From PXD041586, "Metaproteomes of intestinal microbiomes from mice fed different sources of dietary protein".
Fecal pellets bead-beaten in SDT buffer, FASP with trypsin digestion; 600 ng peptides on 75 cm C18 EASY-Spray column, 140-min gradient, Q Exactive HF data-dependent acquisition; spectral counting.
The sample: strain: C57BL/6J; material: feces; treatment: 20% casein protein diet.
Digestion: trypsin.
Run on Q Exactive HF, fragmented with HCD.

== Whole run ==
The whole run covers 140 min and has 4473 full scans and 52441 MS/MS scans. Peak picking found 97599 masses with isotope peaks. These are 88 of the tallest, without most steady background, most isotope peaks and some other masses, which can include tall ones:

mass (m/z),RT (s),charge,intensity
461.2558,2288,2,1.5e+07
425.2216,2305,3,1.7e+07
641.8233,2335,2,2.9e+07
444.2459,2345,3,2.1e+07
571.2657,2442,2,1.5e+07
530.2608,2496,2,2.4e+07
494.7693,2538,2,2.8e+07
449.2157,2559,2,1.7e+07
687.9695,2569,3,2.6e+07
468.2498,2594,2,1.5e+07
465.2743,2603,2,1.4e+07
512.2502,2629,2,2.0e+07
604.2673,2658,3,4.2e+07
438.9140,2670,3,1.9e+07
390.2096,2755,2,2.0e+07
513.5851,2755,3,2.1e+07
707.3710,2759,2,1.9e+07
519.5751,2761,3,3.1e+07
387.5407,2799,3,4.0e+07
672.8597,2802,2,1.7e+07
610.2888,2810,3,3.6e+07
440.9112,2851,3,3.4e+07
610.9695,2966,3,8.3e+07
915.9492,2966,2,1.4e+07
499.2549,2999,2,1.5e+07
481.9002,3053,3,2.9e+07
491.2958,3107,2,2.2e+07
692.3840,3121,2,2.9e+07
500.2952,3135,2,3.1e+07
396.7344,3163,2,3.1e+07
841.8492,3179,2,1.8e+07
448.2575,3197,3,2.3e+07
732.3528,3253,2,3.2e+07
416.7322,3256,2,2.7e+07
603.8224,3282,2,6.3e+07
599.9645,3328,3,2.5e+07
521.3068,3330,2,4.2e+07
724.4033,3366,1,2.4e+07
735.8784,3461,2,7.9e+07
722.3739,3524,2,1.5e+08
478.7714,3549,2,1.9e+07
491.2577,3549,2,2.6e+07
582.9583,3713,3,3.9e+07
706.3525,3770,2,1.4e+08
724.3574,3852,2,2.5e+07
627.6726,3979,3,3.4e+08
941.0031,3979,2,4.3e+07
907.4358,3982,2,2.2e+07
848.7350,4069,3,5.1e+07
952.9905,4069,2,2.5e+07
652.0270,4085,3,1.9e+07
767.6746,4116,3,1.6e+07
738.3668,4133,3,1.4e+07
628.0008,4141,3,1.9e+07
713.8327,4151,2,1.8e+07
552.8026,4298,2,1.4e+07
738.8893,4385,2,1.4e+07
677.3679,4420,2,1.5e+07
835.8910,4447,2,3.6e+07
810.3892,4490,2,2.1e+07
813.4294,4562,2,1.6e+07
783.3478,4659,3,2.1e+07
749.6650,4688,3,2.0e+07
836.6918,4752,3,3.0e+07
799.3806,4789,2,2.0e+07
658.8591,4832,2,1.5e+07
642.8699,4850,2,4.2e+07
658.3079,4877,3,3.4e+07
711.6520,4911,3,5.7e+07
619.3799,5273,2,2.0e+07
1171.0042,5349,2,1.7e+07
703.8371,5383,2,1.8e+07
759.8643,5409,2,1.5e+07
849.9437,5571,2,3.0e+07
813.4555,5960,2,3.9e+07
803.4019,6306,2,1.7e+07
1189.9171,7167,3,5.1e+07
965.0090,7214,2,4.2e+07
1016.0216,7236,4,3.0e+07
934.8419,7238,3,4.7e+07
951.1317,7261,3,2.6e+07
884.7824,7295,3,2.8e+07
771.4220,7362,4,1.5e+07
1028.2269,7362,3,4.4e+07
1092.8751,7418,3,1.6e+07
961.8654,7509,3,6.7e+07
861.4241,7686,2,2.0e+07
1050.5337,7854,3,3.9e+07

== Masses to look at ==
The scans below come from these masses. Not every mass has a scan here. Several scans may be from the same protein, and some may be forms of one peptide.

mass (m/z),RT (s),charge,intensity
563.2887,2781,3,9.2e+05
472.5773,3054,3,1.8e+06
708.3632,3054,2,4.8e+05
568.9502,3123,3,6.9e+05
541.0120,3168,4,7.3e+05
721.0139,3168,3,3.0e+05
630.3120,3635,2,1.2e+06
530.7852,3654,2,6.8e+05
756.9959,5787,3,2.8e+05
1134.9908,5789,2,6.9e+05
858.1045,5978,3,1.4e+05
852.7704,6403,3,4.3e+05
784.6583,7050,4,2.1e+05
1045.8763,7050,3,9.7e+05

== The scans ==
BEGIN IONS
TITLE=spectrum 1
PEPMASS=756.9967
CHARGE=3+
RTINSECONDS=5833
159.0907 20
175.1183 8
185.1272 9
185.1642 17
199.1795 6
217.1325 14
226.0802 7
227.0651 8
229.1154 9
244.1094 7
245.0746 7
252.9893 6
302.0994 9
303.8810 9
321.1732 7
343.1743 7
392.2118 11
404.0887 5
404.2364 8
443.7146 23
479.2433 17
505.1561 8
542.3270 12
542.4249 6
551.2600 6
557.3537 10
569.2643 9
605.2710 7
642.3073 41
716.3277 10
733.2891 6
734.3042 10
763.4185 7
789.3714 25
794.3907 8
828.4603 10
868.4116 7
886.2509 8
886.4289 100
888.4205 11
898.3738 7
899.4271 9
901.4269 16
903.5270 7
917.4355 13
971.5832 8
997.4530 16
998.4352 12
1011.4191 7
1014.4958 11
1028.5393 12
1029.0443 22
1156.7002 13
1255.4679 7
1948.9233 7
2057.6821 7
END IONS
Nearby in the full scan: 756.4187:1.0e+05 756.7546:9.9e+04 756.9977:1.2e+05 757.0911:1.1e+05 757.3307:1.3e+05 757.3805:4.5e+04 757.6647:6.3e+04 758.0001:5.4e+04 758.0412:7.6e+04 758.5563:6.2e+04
Hits:
* WGVFDEYNEDQPFYSASSK [confident, 99%]
Source protein: Calcium-activated chloride channel regulator 4A (Clca4a, Q6Q473, Mus musculus)
Annotated peaks: [(159.0907, "Imm-W"), (227.0651, "int DE-H2O"), (244.1094, "b2"), (245.0746, "int DE"), (321.1732, "y3"), (343.1743, "b3"), (392.2118, "y4"), (443.7146, "y8++"), (479.2433, "y5"), (605.2710, "b5"), (642.3073, "y6"), (734.3042, "b6"), (789.3714, "y7"), (868.4116, "y8-H2O"), (886.4289, "y8"), (997.4530, "y9-NH3"), (1011.4191, "b8"), (1014.4958, "y9"), (1255.4679, "b10")]

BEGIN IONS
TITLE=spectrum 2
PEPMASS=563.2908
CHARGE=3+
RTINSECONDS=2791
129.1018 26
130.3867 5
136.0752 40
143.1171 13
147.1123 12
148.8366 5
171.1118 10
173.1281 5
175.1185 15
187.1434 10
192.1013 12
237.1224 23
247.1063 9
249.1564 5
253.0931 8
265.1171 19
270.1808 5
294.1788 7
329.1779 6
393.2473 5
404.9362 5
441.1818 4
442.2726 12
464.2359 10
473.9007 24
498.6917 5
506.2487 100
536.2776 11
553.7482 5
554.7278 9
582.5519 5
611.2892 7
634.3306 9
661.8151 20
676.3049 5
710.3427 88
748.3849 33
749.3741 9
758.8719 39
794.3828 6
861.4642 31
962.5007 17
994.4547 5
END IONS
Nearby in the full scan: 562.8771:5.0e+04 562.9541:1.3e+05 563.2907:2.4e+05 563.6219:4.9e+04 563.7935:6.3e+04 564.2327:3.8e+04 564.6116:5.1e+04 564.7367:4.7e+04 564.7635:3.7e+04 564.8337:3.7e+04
Hits:
* VAPPTVEGRDEPYTR via the M+1 peak [confident, 99%]
Source protein: Calcium-activated chloride channel regulator 4A (Clca4a, Q6Q473, Mus musculus)
Annotated peaks: [(136.0752, "Imm-Y"), (143.1171, "a2"), (171.1118, "b2"), (175.1185, "y1"), (473.9007, "y12+++"), (506.2487, "y13+++"), (536.2776, "y4"), (611.2892, "y10++"), (661.8151, "y11++"), (710.3427, "y12++"), (758.8719, "y13++"), (794.3828, "y14++")]

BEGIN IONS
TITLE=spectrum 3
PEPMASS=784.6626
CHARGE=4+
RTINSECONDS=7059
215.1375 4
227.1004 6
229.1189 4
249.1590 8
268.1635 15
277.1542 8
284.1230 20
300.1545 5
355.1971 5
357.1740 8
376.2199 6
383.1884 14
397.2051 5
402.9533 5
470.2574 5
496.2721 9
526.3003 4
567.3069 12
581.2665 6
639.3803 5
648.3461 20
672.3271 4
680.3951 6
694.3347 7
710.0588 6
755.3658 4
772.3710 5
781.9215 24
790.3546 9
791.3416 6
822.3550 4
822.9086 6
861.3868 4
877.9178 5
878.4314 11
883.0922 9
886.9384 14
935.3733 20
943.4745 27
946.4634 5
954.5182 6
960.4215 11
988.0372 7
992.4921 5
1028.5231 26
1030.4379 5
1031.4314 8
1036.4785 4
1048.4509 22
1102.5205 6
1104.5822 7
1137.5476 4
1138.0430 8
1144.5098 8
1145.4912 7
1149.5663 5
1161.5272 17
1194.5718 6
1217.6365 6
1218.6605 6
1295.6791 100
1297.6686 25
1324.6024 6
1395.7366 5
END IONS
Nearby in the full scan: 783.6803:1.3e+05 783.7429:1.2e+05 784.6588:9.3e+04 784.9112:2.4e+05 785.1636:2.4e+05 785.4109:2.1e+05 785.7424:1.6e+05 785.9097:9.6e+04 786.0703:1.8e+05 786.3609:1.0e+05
Hits:
* LNENGYEDIIIAIDPAVPEDTTIIEHIK [probable, 90%]
Source protein: Calcium-activated chloride channel regulator 4A (Clca4a, Q6Q473, Mus musculus)
Annotated peaks: [(268.1635, "int PAV"), (284.1230, "int DPA"), (300.1545, "int AID"), (357.1740, "b3"), (383.1884, "int DPAV"), (397.2051, "int AIDP"), (526.3003, "y4"), (639.3803, "y5"), (648.3461, "y11++"), (781.9215, "y14++"), (935.3733, "b8"), (988.0372, "y18++"), (1030.4379, "b9-H2O"), (1031.4314, "b9-NH3"), (1048.4509, "b9"), (1144.5098, "b10-NH3"), (1161.5272, "b10"), (1295.6791, "y11")]

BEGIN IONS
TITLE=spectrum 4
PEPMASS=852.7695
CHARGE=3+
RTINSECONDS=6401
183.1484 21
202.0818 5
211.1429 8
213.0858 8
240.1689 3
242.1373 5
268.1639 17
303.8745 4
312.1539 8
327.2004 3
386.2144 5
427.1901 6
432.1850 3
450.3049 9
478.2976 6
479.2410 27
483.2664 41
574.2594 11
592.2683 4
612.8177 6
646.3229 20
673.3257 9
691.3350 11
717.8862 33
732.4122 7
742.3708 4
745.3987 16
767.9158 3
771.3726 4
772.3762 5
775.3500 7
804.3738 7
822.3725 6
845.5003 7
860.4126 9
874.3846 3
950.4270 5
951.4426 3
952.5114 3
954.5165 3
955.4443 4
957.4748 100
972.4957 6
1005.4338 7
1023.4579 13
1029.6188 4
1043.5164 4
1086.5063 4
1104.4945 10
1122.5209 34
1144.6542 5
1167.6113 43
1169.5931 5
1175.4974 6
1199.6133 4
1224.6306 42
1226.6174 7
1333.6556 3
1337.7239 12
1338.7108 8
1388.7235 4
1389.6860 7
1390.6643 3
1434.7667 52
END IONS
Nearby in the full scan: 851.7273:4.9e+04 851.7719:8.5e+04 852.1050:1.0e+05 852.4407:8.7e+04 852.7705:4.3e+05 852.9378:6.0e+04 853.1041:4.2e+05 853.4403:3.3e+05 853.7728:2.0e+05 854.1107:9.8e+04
Hits:
* TASGGAFVMSNVPIGPLPDVYPPNR [confident, 99%]
Source protein: a variant or close relative of Calcium-activated chloride channel regulator 4A (Clca4a, Q6Q473, Mus musculus)
Annotated peaks: [(183.1484, "int PI-CO"), (202.0818, "int SN"), (211.1429, "int PI"), (213.0858, "int PD"), (242.1373, "y4++"), (268.1639, "int PIG"), (312.1539, "int PDV"), (386.2144, "y3"), (427.1901, "b6-H2O"), (478.2976, "int PIGPL"), (479.2410, "y8++"), (483.2664, "y4"), (574.2594, "b7-H2O"), (592.2683, "b7"), (612.8177, "y11++"), (646.3229, "y5"), (673.3257, "b8-H2O"), (691.3350, "b8"), (717.8862, "y13++"), (745.3987, "y6"), (804.3738, "b9-H2O"), (822.3725, "b9"), (860.4126, "y7"), (957.4748, "y8"), (1005.4338, "b11-H2O"), (1023.4579, "b11"), (1104.4945, "b12-H2O"), (1122.5209, "b12"), (1167.6113, "y10"), (1224.6306, "y11"), (1337.7239, "y12"), (1389.6860, "b15"), (1434.7667, "y13")]

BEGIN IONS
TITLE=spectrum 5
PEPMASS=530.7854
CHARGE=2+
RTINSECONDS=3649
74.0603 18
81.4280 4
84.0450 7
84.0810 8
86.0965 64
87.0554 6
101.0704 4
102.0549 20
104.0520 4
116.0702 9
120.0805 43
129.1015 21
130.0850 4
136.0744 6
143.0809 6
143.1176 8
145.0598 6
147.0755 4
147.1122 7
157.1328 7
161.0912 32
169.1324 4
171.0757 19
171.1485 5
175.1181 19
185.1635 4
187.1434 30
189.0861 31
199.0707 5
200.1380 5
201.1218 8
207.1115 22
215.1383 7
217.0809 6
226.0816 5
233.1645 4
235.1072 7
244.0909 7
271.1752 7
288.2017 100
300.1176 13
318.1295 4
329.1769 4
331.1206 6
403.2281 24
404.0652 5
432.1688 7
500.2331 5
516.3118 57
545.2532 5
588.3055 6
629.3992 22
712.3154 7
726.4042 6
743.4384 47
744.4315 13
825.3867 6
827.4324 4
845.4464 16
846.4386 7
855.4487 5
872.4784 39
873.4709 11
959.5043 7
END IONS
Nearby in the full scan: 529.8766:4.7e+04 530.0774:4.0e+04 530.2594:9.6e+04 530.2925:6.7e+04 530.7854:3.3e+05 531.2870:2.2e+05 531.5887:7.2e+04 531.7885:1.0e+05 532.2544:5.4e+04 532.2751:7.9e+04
Hits:
* TSENIIDLR [confident, 99%]
Source protein: a variant or close relative of Calcium-activated chloride channel regulator 4A (Clca4a, Q6Q473, Mus musculus)
Annotated peaks: [(74.0603, "a1"), (84.0450, "Imm-E-H2O"), (86.0965, "Imm-L/I"), (87.0554, "Imm-N"), (102.0549, "Imm-E"), (161.0912, "a2"), (171.0757, "b2-H2O"), (175.1181, "y1"), (189.0861, "b2"), (199.0707, "int SE-H2O"), (217.0809, "int SE"), (226.0816, "int EN-H2O"), (244.0909, "int EN"), (271.1752, "y2-NH3"), (288.2017, "y2"), (300.1176, "b3-H2O"), (318.1295, "b3"), (331.1206, "int SEN"), (403.2281, "y3"), (432.1688, "b4"), (516.3118, "y4"), (545.2532, "b5"), (629.3992, "y5"), (726.4042, "y6-NH3"), (743.4384, "y6"), (855.4487, "y7-NH3"), (872.4784, "y7"), (959.5043, "y8")]

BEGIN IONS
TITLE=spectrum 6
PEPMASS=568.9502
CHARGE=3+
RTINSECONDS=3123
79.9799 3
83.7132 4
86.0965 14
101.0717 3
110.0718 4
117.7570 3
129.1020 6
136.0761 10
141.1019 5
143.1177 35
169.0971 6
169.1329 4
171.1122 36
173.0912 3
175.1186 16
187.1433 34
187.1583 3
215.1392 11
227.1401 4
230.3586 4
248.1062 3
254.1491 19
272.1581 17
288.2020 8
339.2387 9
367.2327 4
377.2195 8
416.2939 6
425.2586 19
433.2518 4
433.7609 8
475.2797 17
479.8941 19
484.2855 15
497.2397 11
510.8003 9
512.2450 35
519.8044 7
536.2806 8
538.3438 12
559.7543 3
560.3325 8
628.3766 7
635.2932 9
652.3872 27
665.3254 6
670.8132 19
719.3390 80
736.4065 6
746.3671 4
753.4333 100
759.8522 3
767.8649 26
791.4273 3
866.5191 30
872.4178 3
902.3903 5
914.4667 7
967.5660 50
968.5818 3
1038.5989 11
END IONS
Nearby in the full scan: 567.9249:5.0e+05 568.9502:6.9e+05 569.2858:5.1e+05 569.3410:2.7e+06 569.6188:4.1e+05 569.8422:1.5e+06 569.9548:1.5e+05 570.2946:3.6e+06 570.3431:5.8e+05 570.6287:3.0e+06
Hits:
* VAPPAFEGRDEPYTR [confident, 99%]
Source protein: a variant or close relative of Calcium-activated chloride channel regulator 4A (Clca4a, Q6Q473, Mus musculus)
Annotated peaks: [(136.0761, "Imm-Y"), (143.1177, "a2"), (171.1122, "b2"), (175.1186, "y1"), (479.8941, "y12+++"), (497.2397, "y8++"), (512.2450, "b10-NH3++"), (536.2806, "y4"), (635.2932, "y10++"), (665.3254, "y5"), (670.8132, "y11++"), (719.3390, "y12++"), (767.8649, "y13++")]
Looks chimeric with: VATITNIHLR (2+), giving b3 272.1581, y2 288.2020, y3 425.2586, y4 538.3438, y5 652.3872, y6 753.4333, y7 866.5191, y8 967.5660, y9 1038.5989

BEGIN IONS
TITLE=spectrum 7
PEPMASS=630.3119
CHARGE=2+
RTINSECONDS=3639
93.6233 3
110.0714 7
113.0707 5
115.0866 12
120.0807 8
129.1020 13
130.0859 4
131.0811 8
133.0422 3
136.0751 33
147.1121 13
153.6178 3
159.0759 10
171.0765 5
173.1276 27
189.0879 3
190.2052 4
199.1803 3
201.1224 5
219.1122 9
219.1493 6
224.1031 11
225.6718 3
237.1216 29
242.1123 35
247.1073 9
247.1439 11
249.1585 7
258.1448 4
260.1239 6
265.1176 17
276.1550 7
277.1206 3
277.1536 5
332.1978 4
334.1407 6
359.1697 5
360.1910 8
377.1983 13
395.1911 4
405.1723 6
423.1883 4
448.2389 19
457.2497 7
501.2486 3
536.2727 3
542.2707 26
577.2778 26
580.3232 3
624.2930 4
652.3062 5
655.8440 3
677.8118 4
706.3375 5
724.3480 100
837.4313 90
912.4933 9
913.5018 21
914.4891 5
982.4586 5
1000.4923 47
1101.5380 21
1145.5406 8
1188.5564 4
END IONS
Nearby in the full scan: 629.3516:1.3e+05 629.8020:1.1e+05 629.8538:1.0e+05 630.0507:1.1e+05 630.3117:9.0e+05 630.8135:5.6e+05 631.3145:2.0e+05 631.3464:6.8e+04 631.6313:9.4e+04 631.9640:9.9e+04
Hits:
* ASTYLFEATEK [confident, 99%]
Source protein: Calcium-activated chloride channel regulator 4A (Clca4a, Q6Q473, Mus musculus)
Annotated peaks: [(120.0807, "Imm-F"), (129.1020, "y1-H2O"), (130.0859, "y1-NH3"), (131.0811, "a2"), (136.0751, "Imm-Y"), (147.1121, "y1"), (159.0759, "b2"), (171.0765, "int ST-H2O"), (189.0879, "int ST"), (237.1216, "int TY-CO"), (242.1123, "b3-H2O"), (247.1073, "int TY-H2O"), (249.1585, "int YL-CO"), (258.1448, "y2-H2O"), (260.1239, "b3"), (265.1176, "int TY"), (276.1550, "y2"), (277.1536, "int YL"), (377.1983, "y3"), (395.1911, "a4"), (405.1723, "b4-H2O"), (423.1883, "b4"), (448.2389, "y4"), (536.2727, "b5"), (542.2707, "y9-H2O++"), (577.2778, "y5"), (706.3375, "y6-H2O"), (724.3480, "y6"), (837.4313, "y7"), (1000.4923, "y8"), (1101.5380, "y9"), (1188.5564, "y10")]

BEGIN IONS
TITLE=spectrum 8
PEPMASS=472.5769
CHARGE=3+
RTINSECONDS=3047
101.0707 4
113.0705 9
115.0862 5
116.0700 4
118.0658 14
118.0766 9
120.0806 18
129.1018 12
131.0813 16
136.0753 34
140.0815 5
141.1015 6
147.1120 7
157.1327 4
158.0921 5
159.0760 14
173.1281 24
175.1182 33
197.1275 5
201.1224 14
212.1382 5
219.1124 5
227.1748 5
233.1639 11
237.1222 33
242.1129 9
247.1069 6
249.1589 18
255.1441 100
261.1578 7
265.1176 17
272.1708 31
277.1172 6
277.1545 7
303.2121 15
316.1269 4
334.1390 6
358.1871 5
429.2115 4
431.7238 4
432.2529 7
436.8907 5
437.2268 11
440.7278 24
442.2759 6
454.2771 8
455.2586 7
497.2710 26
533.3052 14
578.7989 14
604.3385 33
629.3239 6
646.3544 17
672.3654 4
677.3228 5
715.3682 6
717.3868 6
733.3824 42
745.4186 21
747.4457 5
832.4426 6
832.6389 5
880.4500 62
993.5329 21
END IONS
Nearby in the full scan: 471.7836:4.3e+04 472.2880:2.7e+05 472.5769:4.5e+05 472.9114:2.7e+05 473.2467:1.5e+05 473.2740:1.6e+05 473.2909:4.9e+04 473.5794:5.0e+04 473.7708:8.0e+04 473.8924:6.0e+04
Relative to scan 7, the neutral mass is about 156.10 Da heavier. The peaks in common include scan 7's b2. Moved by the same mass: scan 7's y1 to 303.2121 (y2 here), y2 to 432.2529 (y3 here), y3 to 533.3052 (y4 here), y4 to 604.3385 (y5 here), y5 to 733.3824 (y6 here).
Hits:
* ASTYLFEATEKR [confident, 99%]
Source protein: Calcium-activated chloride channel regulator 4A (Clca4a, Q6Q473, Mus musculus)
Annotated peaks: [(120.0806, "Imm-F"), (131.0813, "a2"), (136.0753, "Imm-Y"), (158.0921, "y1-NH3"), (159.0760, "b2"), (175.1182, "y1"), (233.1639, "int LF-CO"), (237.1222, "int TY-CO"), (242.1129, "b3-H2O"), (247.1069, "int TY-H2O"), (249.1589, "int YL-CO"), (261.1578, "int LF"), (265.1176, "int TY"), (277.1172, "int FE"), (277.1545, "int YL"), (303.2121, "y2"), (358.1871, "y6-H2O++"), (431.7238, "y7-H2O++"), (432.2529, "y3"), (440.7278, "y7++"), (497.2710, "y8++"), (533.3052, "y4"), (578.7989, "y9++"), (604.3385, "y5"), (629.3239, "y10++"), (715.3682, "y6-H2O"), (733.3824, "y6"), (880.4500, "y7"), (993.5329, "y8")]

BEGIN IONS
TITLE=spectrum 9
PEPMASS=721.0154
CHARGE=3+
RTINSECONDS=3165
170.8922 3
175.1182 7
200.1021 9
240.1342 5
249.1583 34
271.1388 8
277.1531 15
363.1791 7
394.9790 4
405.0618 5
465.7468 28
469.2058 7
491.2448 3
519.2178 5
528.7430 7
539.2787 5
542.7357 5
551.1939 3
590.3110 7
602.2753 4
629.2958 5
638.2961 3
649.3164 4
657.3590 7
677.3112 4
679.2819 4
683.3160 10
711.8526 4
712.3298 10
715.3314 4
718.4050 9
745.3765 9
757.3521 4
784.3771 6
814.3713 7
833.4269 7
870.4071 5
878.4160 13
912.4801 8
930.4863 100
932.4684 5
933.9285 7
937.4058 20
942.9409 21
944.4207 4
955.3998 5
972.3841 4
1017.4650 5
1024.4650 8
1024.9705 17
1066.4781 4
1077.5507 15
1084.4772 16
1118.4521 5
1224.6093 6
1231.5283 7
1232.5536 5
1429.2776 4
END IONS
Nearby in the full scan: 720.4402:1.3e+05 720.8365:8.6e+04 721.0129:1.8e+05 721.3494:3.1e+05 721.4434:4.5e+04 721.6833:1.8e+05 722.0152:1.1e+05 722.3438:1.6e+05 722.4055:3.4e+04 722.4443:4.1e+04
Hits:
* LYEKDC(cam)QFFPDKVQSEK [confident, 99%]
Source protein: Calcium-activated chloride channel regulator 4A (Clca4a, Q6Q473, Mus musculus)
Annotated peaks: [(249.1583, "a2"), (277.1531, "b2"), (363.1791, "y3"), (465.7468, "y8++"), (469.2058, "b7++"), (491.2448, "y4"), (539.2787, "y9++"), (542.7357, "b8++"), (590.3110, "y5"), (649.3164, "b5"), (683.3160, "y16+++"), (715.3314, "precursor-NH3+++"), (718.4050, "y6"), (814.3713, "y13++"), (833.4269, "y7"), (878.4160, "y14++"), (912.4801, "y8-H2O"), (930.4863, "y8"), (933.9285, "y15-H2O++"), (937.4058, "b7"), (942.9409, "y15++"), (1024.4650, "y16++"), (1024.9705, "y16++ M+1"), (1066.4781, "b8-H2O"), (1077.5507, "y9"), (1084.4772, "b8"), (1224.6093, "y10"), (1231.5283, "b9")]

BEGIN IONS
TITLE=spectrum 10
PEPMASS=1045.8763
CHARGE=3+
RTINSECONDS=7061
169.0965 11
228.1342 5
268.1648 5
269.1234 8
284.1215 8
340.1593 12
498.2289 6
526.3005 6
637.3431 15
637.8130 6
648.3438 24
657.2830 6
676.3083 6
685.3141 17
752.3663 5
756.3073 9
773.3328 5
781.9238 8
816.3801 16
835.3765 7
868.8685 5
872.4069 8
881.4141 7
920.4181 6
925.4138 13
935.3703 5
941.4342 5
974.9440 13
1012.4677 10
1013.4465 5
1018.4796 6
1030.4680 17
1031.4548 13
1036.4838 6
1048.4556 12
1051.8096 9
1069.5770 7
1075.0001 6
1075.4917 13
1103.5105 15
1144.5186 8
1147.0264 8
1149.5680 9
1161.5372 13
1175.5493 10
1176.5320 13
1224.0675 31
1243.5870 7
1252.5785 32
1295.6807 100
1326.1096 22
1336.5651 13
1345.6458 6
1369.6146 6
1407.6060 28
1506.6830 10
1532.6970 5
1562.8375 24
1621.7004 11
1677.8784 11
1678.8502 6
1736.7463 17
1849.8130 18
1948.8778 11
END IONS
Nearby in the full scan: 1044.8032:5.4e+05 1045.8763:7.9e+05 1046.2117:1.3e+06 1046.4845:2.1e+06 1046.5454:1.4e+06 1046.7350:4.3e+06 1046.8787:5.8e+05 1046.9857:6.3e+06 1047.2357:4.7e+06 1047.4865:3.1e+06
The same neutral mass as scan 3, at another charge and at about the same time. Shared peaks include that scan's b8, b9, b10, y4, y11, y11++ and y14++.
Hits:
* LNENGYEDIIIAIDPAVPEDTTIIEHIK [probable, 90%]
Source protein: Calcium-activated chloride channel regulator 4A (Clca4a, Q6Q473, Mus musculus)
Annotated peaks: [(228.1342, "b2"), (268.1648, "int PAV"), (284.1215, "int DPA"), (526.3005, "y4"), (648.3438, "y11++"), (781.9238, "y14++"), (935.3703, "b8"), (1048.4556, "b9"), (1069.5770, "y9"), (1144.5186, "b10-NH3"), (1161.5372, "b10"), (1295.6807, "y11"), (1562.8375, "y14"), (1677.8784, "y15")]
Looks chimeric with: QLGC(cam)GWAVSAPGNAYFGPGSGSIVLDDVAC(cam)TGHEDYLWR (4+), giving y4 637.3431, y5 752.3663, b7 773.3328, b8 872.4069, y6 881.4141, b10 1030.4680, y8 1075.4917, y9 1176.5320, y10 1336.5651, y11 1407.6060, y12 1506.6830, b15 1532.6970, y13 1621.7004, y15 1849.8130, y16 1948.8778

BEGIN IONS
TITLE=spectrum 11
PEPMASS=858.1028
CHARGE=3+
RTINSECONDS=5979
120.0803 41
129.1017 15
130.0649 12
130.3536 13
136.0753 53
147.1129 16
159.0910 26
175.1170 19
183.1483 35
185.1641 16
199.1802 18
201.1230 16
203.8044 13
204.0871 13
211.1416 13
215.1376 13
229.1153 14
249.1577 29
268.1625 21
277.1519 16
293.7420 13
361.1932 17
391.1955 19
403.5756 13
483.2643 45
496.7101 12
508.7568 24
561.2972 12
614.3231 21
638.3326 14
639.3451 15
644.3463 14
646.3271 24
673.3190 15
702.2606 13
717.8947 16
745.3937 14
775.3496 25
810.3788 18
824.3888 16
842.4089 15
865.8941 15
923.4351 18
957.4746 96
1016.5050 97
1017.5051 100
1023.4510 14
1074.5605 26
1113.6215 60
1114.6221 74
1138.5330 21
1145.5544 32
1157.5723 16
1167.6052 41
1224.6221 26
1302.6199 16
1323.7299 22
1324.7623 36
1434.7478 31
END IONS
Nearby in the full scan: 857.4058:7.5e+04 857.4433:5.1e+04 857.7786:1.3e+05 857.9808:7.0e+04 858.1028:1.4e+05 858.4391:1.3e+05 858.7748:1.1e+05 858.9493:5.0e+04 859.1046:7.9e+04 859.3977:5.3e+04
Compared with scan 4, the neutral mass is about 16.00 Da heavier. Recurring here: that scan's y4, y5, y6, y8, y10, y11, y13 and y13++. Moved by the same mass: that scan's b12 to 1138.5330.
Hits:
* TASGGAFVM(ox)SNVPIGPLPDVYPPNR [probable, 90%]
Source protein: a variant or close relative of Calcium-activated chloride channel regulator 4A (Clca4a, Q6Q473, Mus musculus)
Annotated peaks: [(120.0803, "Imm-F"), (136.0753, "Imm-Y"), (175.1170, "y1"), (268.1625, "int PIG"), (483.2643, "y4"), (646.3271, "y5"), (673.3190, "b8-H2O"), (717.8947, "y13++"), (745.3937, "y6"), (842.4089, "y7-H2O"), (957.4746, "y8"), (1138.5330, "b12"), (1167.6052, "y10"), (1224.6221, "y11"), (1434.7478, "y13")]

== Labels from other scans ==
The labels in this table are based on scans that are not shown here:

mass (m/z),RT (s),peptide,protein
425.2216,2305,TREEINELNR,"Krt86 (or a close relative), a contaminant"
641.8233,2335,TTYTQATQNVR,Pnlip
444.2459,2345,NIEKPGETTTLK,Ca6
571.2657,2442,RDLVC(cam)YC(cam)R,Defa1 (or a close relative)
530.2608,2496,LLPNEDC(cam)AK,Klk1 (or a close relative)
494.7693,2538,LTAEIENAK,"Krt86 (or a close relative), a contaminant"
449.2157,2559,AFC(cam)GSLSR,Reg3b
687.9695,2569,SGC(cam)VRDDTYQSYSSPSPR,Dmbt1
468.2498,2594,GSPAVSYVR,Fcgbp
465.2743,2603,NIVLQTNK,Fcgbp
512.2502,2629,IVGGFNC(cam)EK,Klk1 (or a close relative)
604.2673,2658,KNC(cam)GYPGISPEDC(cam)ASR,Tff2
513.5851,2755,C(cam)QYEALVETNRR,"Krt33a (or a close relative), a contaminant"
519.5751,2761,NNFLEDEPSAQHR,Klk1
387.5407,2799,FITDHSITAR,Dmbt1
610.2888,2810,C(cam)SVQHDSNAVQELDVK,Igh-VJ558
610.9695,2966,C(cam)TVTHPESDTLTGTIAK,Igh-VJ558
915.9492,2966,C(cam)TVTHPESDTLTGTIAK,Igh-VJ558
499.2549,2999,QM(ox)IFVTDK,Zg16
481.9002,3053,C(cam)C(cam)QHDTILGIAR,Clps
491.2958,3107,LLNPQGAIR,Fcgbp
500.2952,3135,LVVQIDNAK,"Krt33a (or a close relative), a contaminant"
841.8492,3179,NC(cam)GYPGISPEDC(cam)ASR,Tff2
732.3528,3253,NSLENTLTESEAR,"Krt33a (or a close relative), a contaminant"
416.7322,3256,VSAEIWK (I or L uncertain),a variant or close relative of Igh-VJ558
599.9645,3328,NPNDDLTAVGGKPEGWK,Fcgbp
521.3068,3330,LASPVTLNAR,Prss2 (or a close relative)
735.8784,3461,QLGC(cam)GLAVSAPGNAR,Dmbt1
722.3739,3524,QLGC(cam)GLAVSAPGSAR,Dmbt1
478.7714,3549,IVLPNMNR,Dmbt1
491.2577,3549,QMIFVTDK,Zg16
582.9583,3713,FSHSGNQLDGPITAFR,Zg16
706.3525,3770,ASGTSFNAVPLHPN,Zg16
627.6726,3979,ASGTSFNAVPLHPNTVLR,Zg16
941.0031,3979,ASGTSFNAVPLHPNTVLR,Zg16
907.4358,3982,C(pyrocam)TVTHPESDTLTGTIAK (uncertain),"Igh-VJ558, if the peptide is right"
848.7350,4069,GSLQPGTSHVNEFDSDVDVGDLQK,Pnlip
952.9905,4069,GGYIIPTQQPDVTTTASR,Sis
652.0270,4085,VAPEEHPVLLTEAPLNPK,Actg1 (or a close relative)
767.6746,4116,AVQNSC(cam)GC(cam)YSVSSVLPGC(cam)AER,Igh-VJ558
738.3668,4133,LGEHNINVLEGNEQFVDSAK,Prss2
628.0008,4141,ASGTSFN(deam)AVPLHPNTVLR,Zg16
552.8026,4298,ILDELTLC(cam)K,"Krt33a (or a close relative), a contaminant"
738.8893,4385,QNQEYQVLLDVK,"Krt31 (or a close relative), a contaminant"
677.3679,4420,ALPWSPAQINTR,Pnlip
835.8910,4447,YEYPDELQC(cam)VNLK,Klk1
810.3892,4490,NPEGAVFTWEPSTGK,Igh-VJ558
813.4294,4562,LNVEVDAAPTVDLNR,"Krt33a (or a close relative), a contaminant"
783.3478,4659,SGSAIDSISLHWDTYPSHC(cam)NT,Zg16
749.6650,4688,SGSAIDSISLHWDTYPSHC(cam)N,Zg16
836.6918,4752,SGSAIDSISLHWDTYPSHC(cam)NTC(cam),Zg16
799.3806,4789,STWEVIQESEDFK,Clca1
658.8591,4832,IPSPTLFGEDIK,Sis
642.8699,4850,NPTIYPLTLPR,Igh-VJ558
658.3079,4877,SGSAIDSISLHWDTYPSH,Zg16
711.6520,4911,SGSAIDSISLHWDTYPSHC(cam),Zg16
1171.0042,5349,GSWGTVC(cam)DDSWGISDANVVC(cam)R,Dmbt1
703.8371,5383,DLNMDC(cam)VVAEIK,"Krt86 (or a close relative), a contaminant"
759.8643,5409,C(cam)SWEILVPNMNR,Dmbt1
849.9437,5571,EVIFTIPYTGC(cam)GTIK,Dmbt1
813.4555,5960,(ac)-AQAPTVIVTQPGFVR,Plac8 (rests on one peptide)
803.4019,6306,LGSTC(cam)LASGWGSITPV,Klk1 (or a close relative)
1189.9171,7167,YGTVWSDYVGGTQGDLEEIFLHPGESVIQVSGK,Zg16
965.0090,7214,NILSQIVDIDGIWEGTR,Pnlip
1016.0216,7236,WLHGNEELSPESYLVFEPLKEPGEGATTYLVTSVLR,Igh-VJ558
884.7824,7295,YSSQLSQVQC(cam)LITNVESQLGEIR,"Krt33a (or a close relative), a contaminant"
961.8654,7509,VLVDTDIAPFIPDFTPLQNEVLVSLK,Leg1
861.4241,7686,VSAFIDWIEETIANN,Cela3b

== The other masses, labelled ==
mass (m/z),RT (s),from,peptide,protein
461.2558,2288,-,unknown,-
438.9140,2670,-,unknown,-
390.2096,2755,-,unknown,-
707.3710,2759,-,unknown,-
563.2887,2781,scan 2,VAPPTVEGRDEPYTR via the M+1 peak,Clca4a
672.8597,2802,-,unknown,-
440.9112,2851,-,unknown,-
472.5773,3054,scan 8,ASTYLFEATEKR,Clca4a
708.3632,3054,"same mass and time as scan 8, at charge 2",ASTYLFEATEKR,Clca4a
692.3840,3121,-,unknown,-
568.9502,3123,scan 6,VAPPAFEGRDEPYTR,a variant or close relative of Clca4a
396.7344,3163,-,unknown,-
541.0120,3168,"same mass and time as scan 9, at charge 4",LYEKDC(cam)QFFPDKVQSEK,Clca4a
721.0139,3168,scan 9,LYEKDC(cam)QFFPDKVQSEK,Clca4a
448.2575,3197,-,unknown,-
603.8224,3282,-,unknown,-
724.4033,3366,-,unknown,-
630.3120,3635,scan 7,ASTYLFEATEK,Clca4a
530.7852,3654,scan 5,TSENIIDLR,a variant or close relative of Clca4a
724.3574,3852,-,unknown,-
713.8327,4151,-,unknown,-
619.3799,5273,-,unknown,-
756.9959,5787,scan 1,WGVFDEYNEDQPFYSASSK,Clca4a
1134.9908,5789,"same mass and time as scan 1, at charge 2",WGVFDEYNEDQPFYSASSK,Clca4a
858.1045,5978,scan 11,TASGGAFVM(ox)SNVPIGPLPDVYPPNR,a variant or close relative of Clca4a
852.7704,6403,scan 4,TASGGAFVMSNVPIGPLPDVYPPNR,a variant or close relative of Clca4a
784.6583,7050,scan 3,LNENGYEDIIIAIDPAVPEDTTIIEHIK,Clca4a
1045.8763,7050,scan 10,LNENGYEDIIIAIDPAVPEDTTIIEHIK,Clca4a
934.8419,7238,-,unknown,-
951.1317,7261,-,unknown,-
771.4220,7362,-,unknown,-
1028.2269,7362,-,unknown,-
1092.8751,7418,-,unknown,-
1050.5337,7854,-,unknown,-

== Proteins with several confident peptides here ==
- Scans 1, 2, 3, 4, 5, 6, 7, 8, 9, 10 and 11: 9 peptides of Calcium-activated chloride channel regulator 4A (Clca4a, Q6Q473, Mus musculus) or of its close relatives.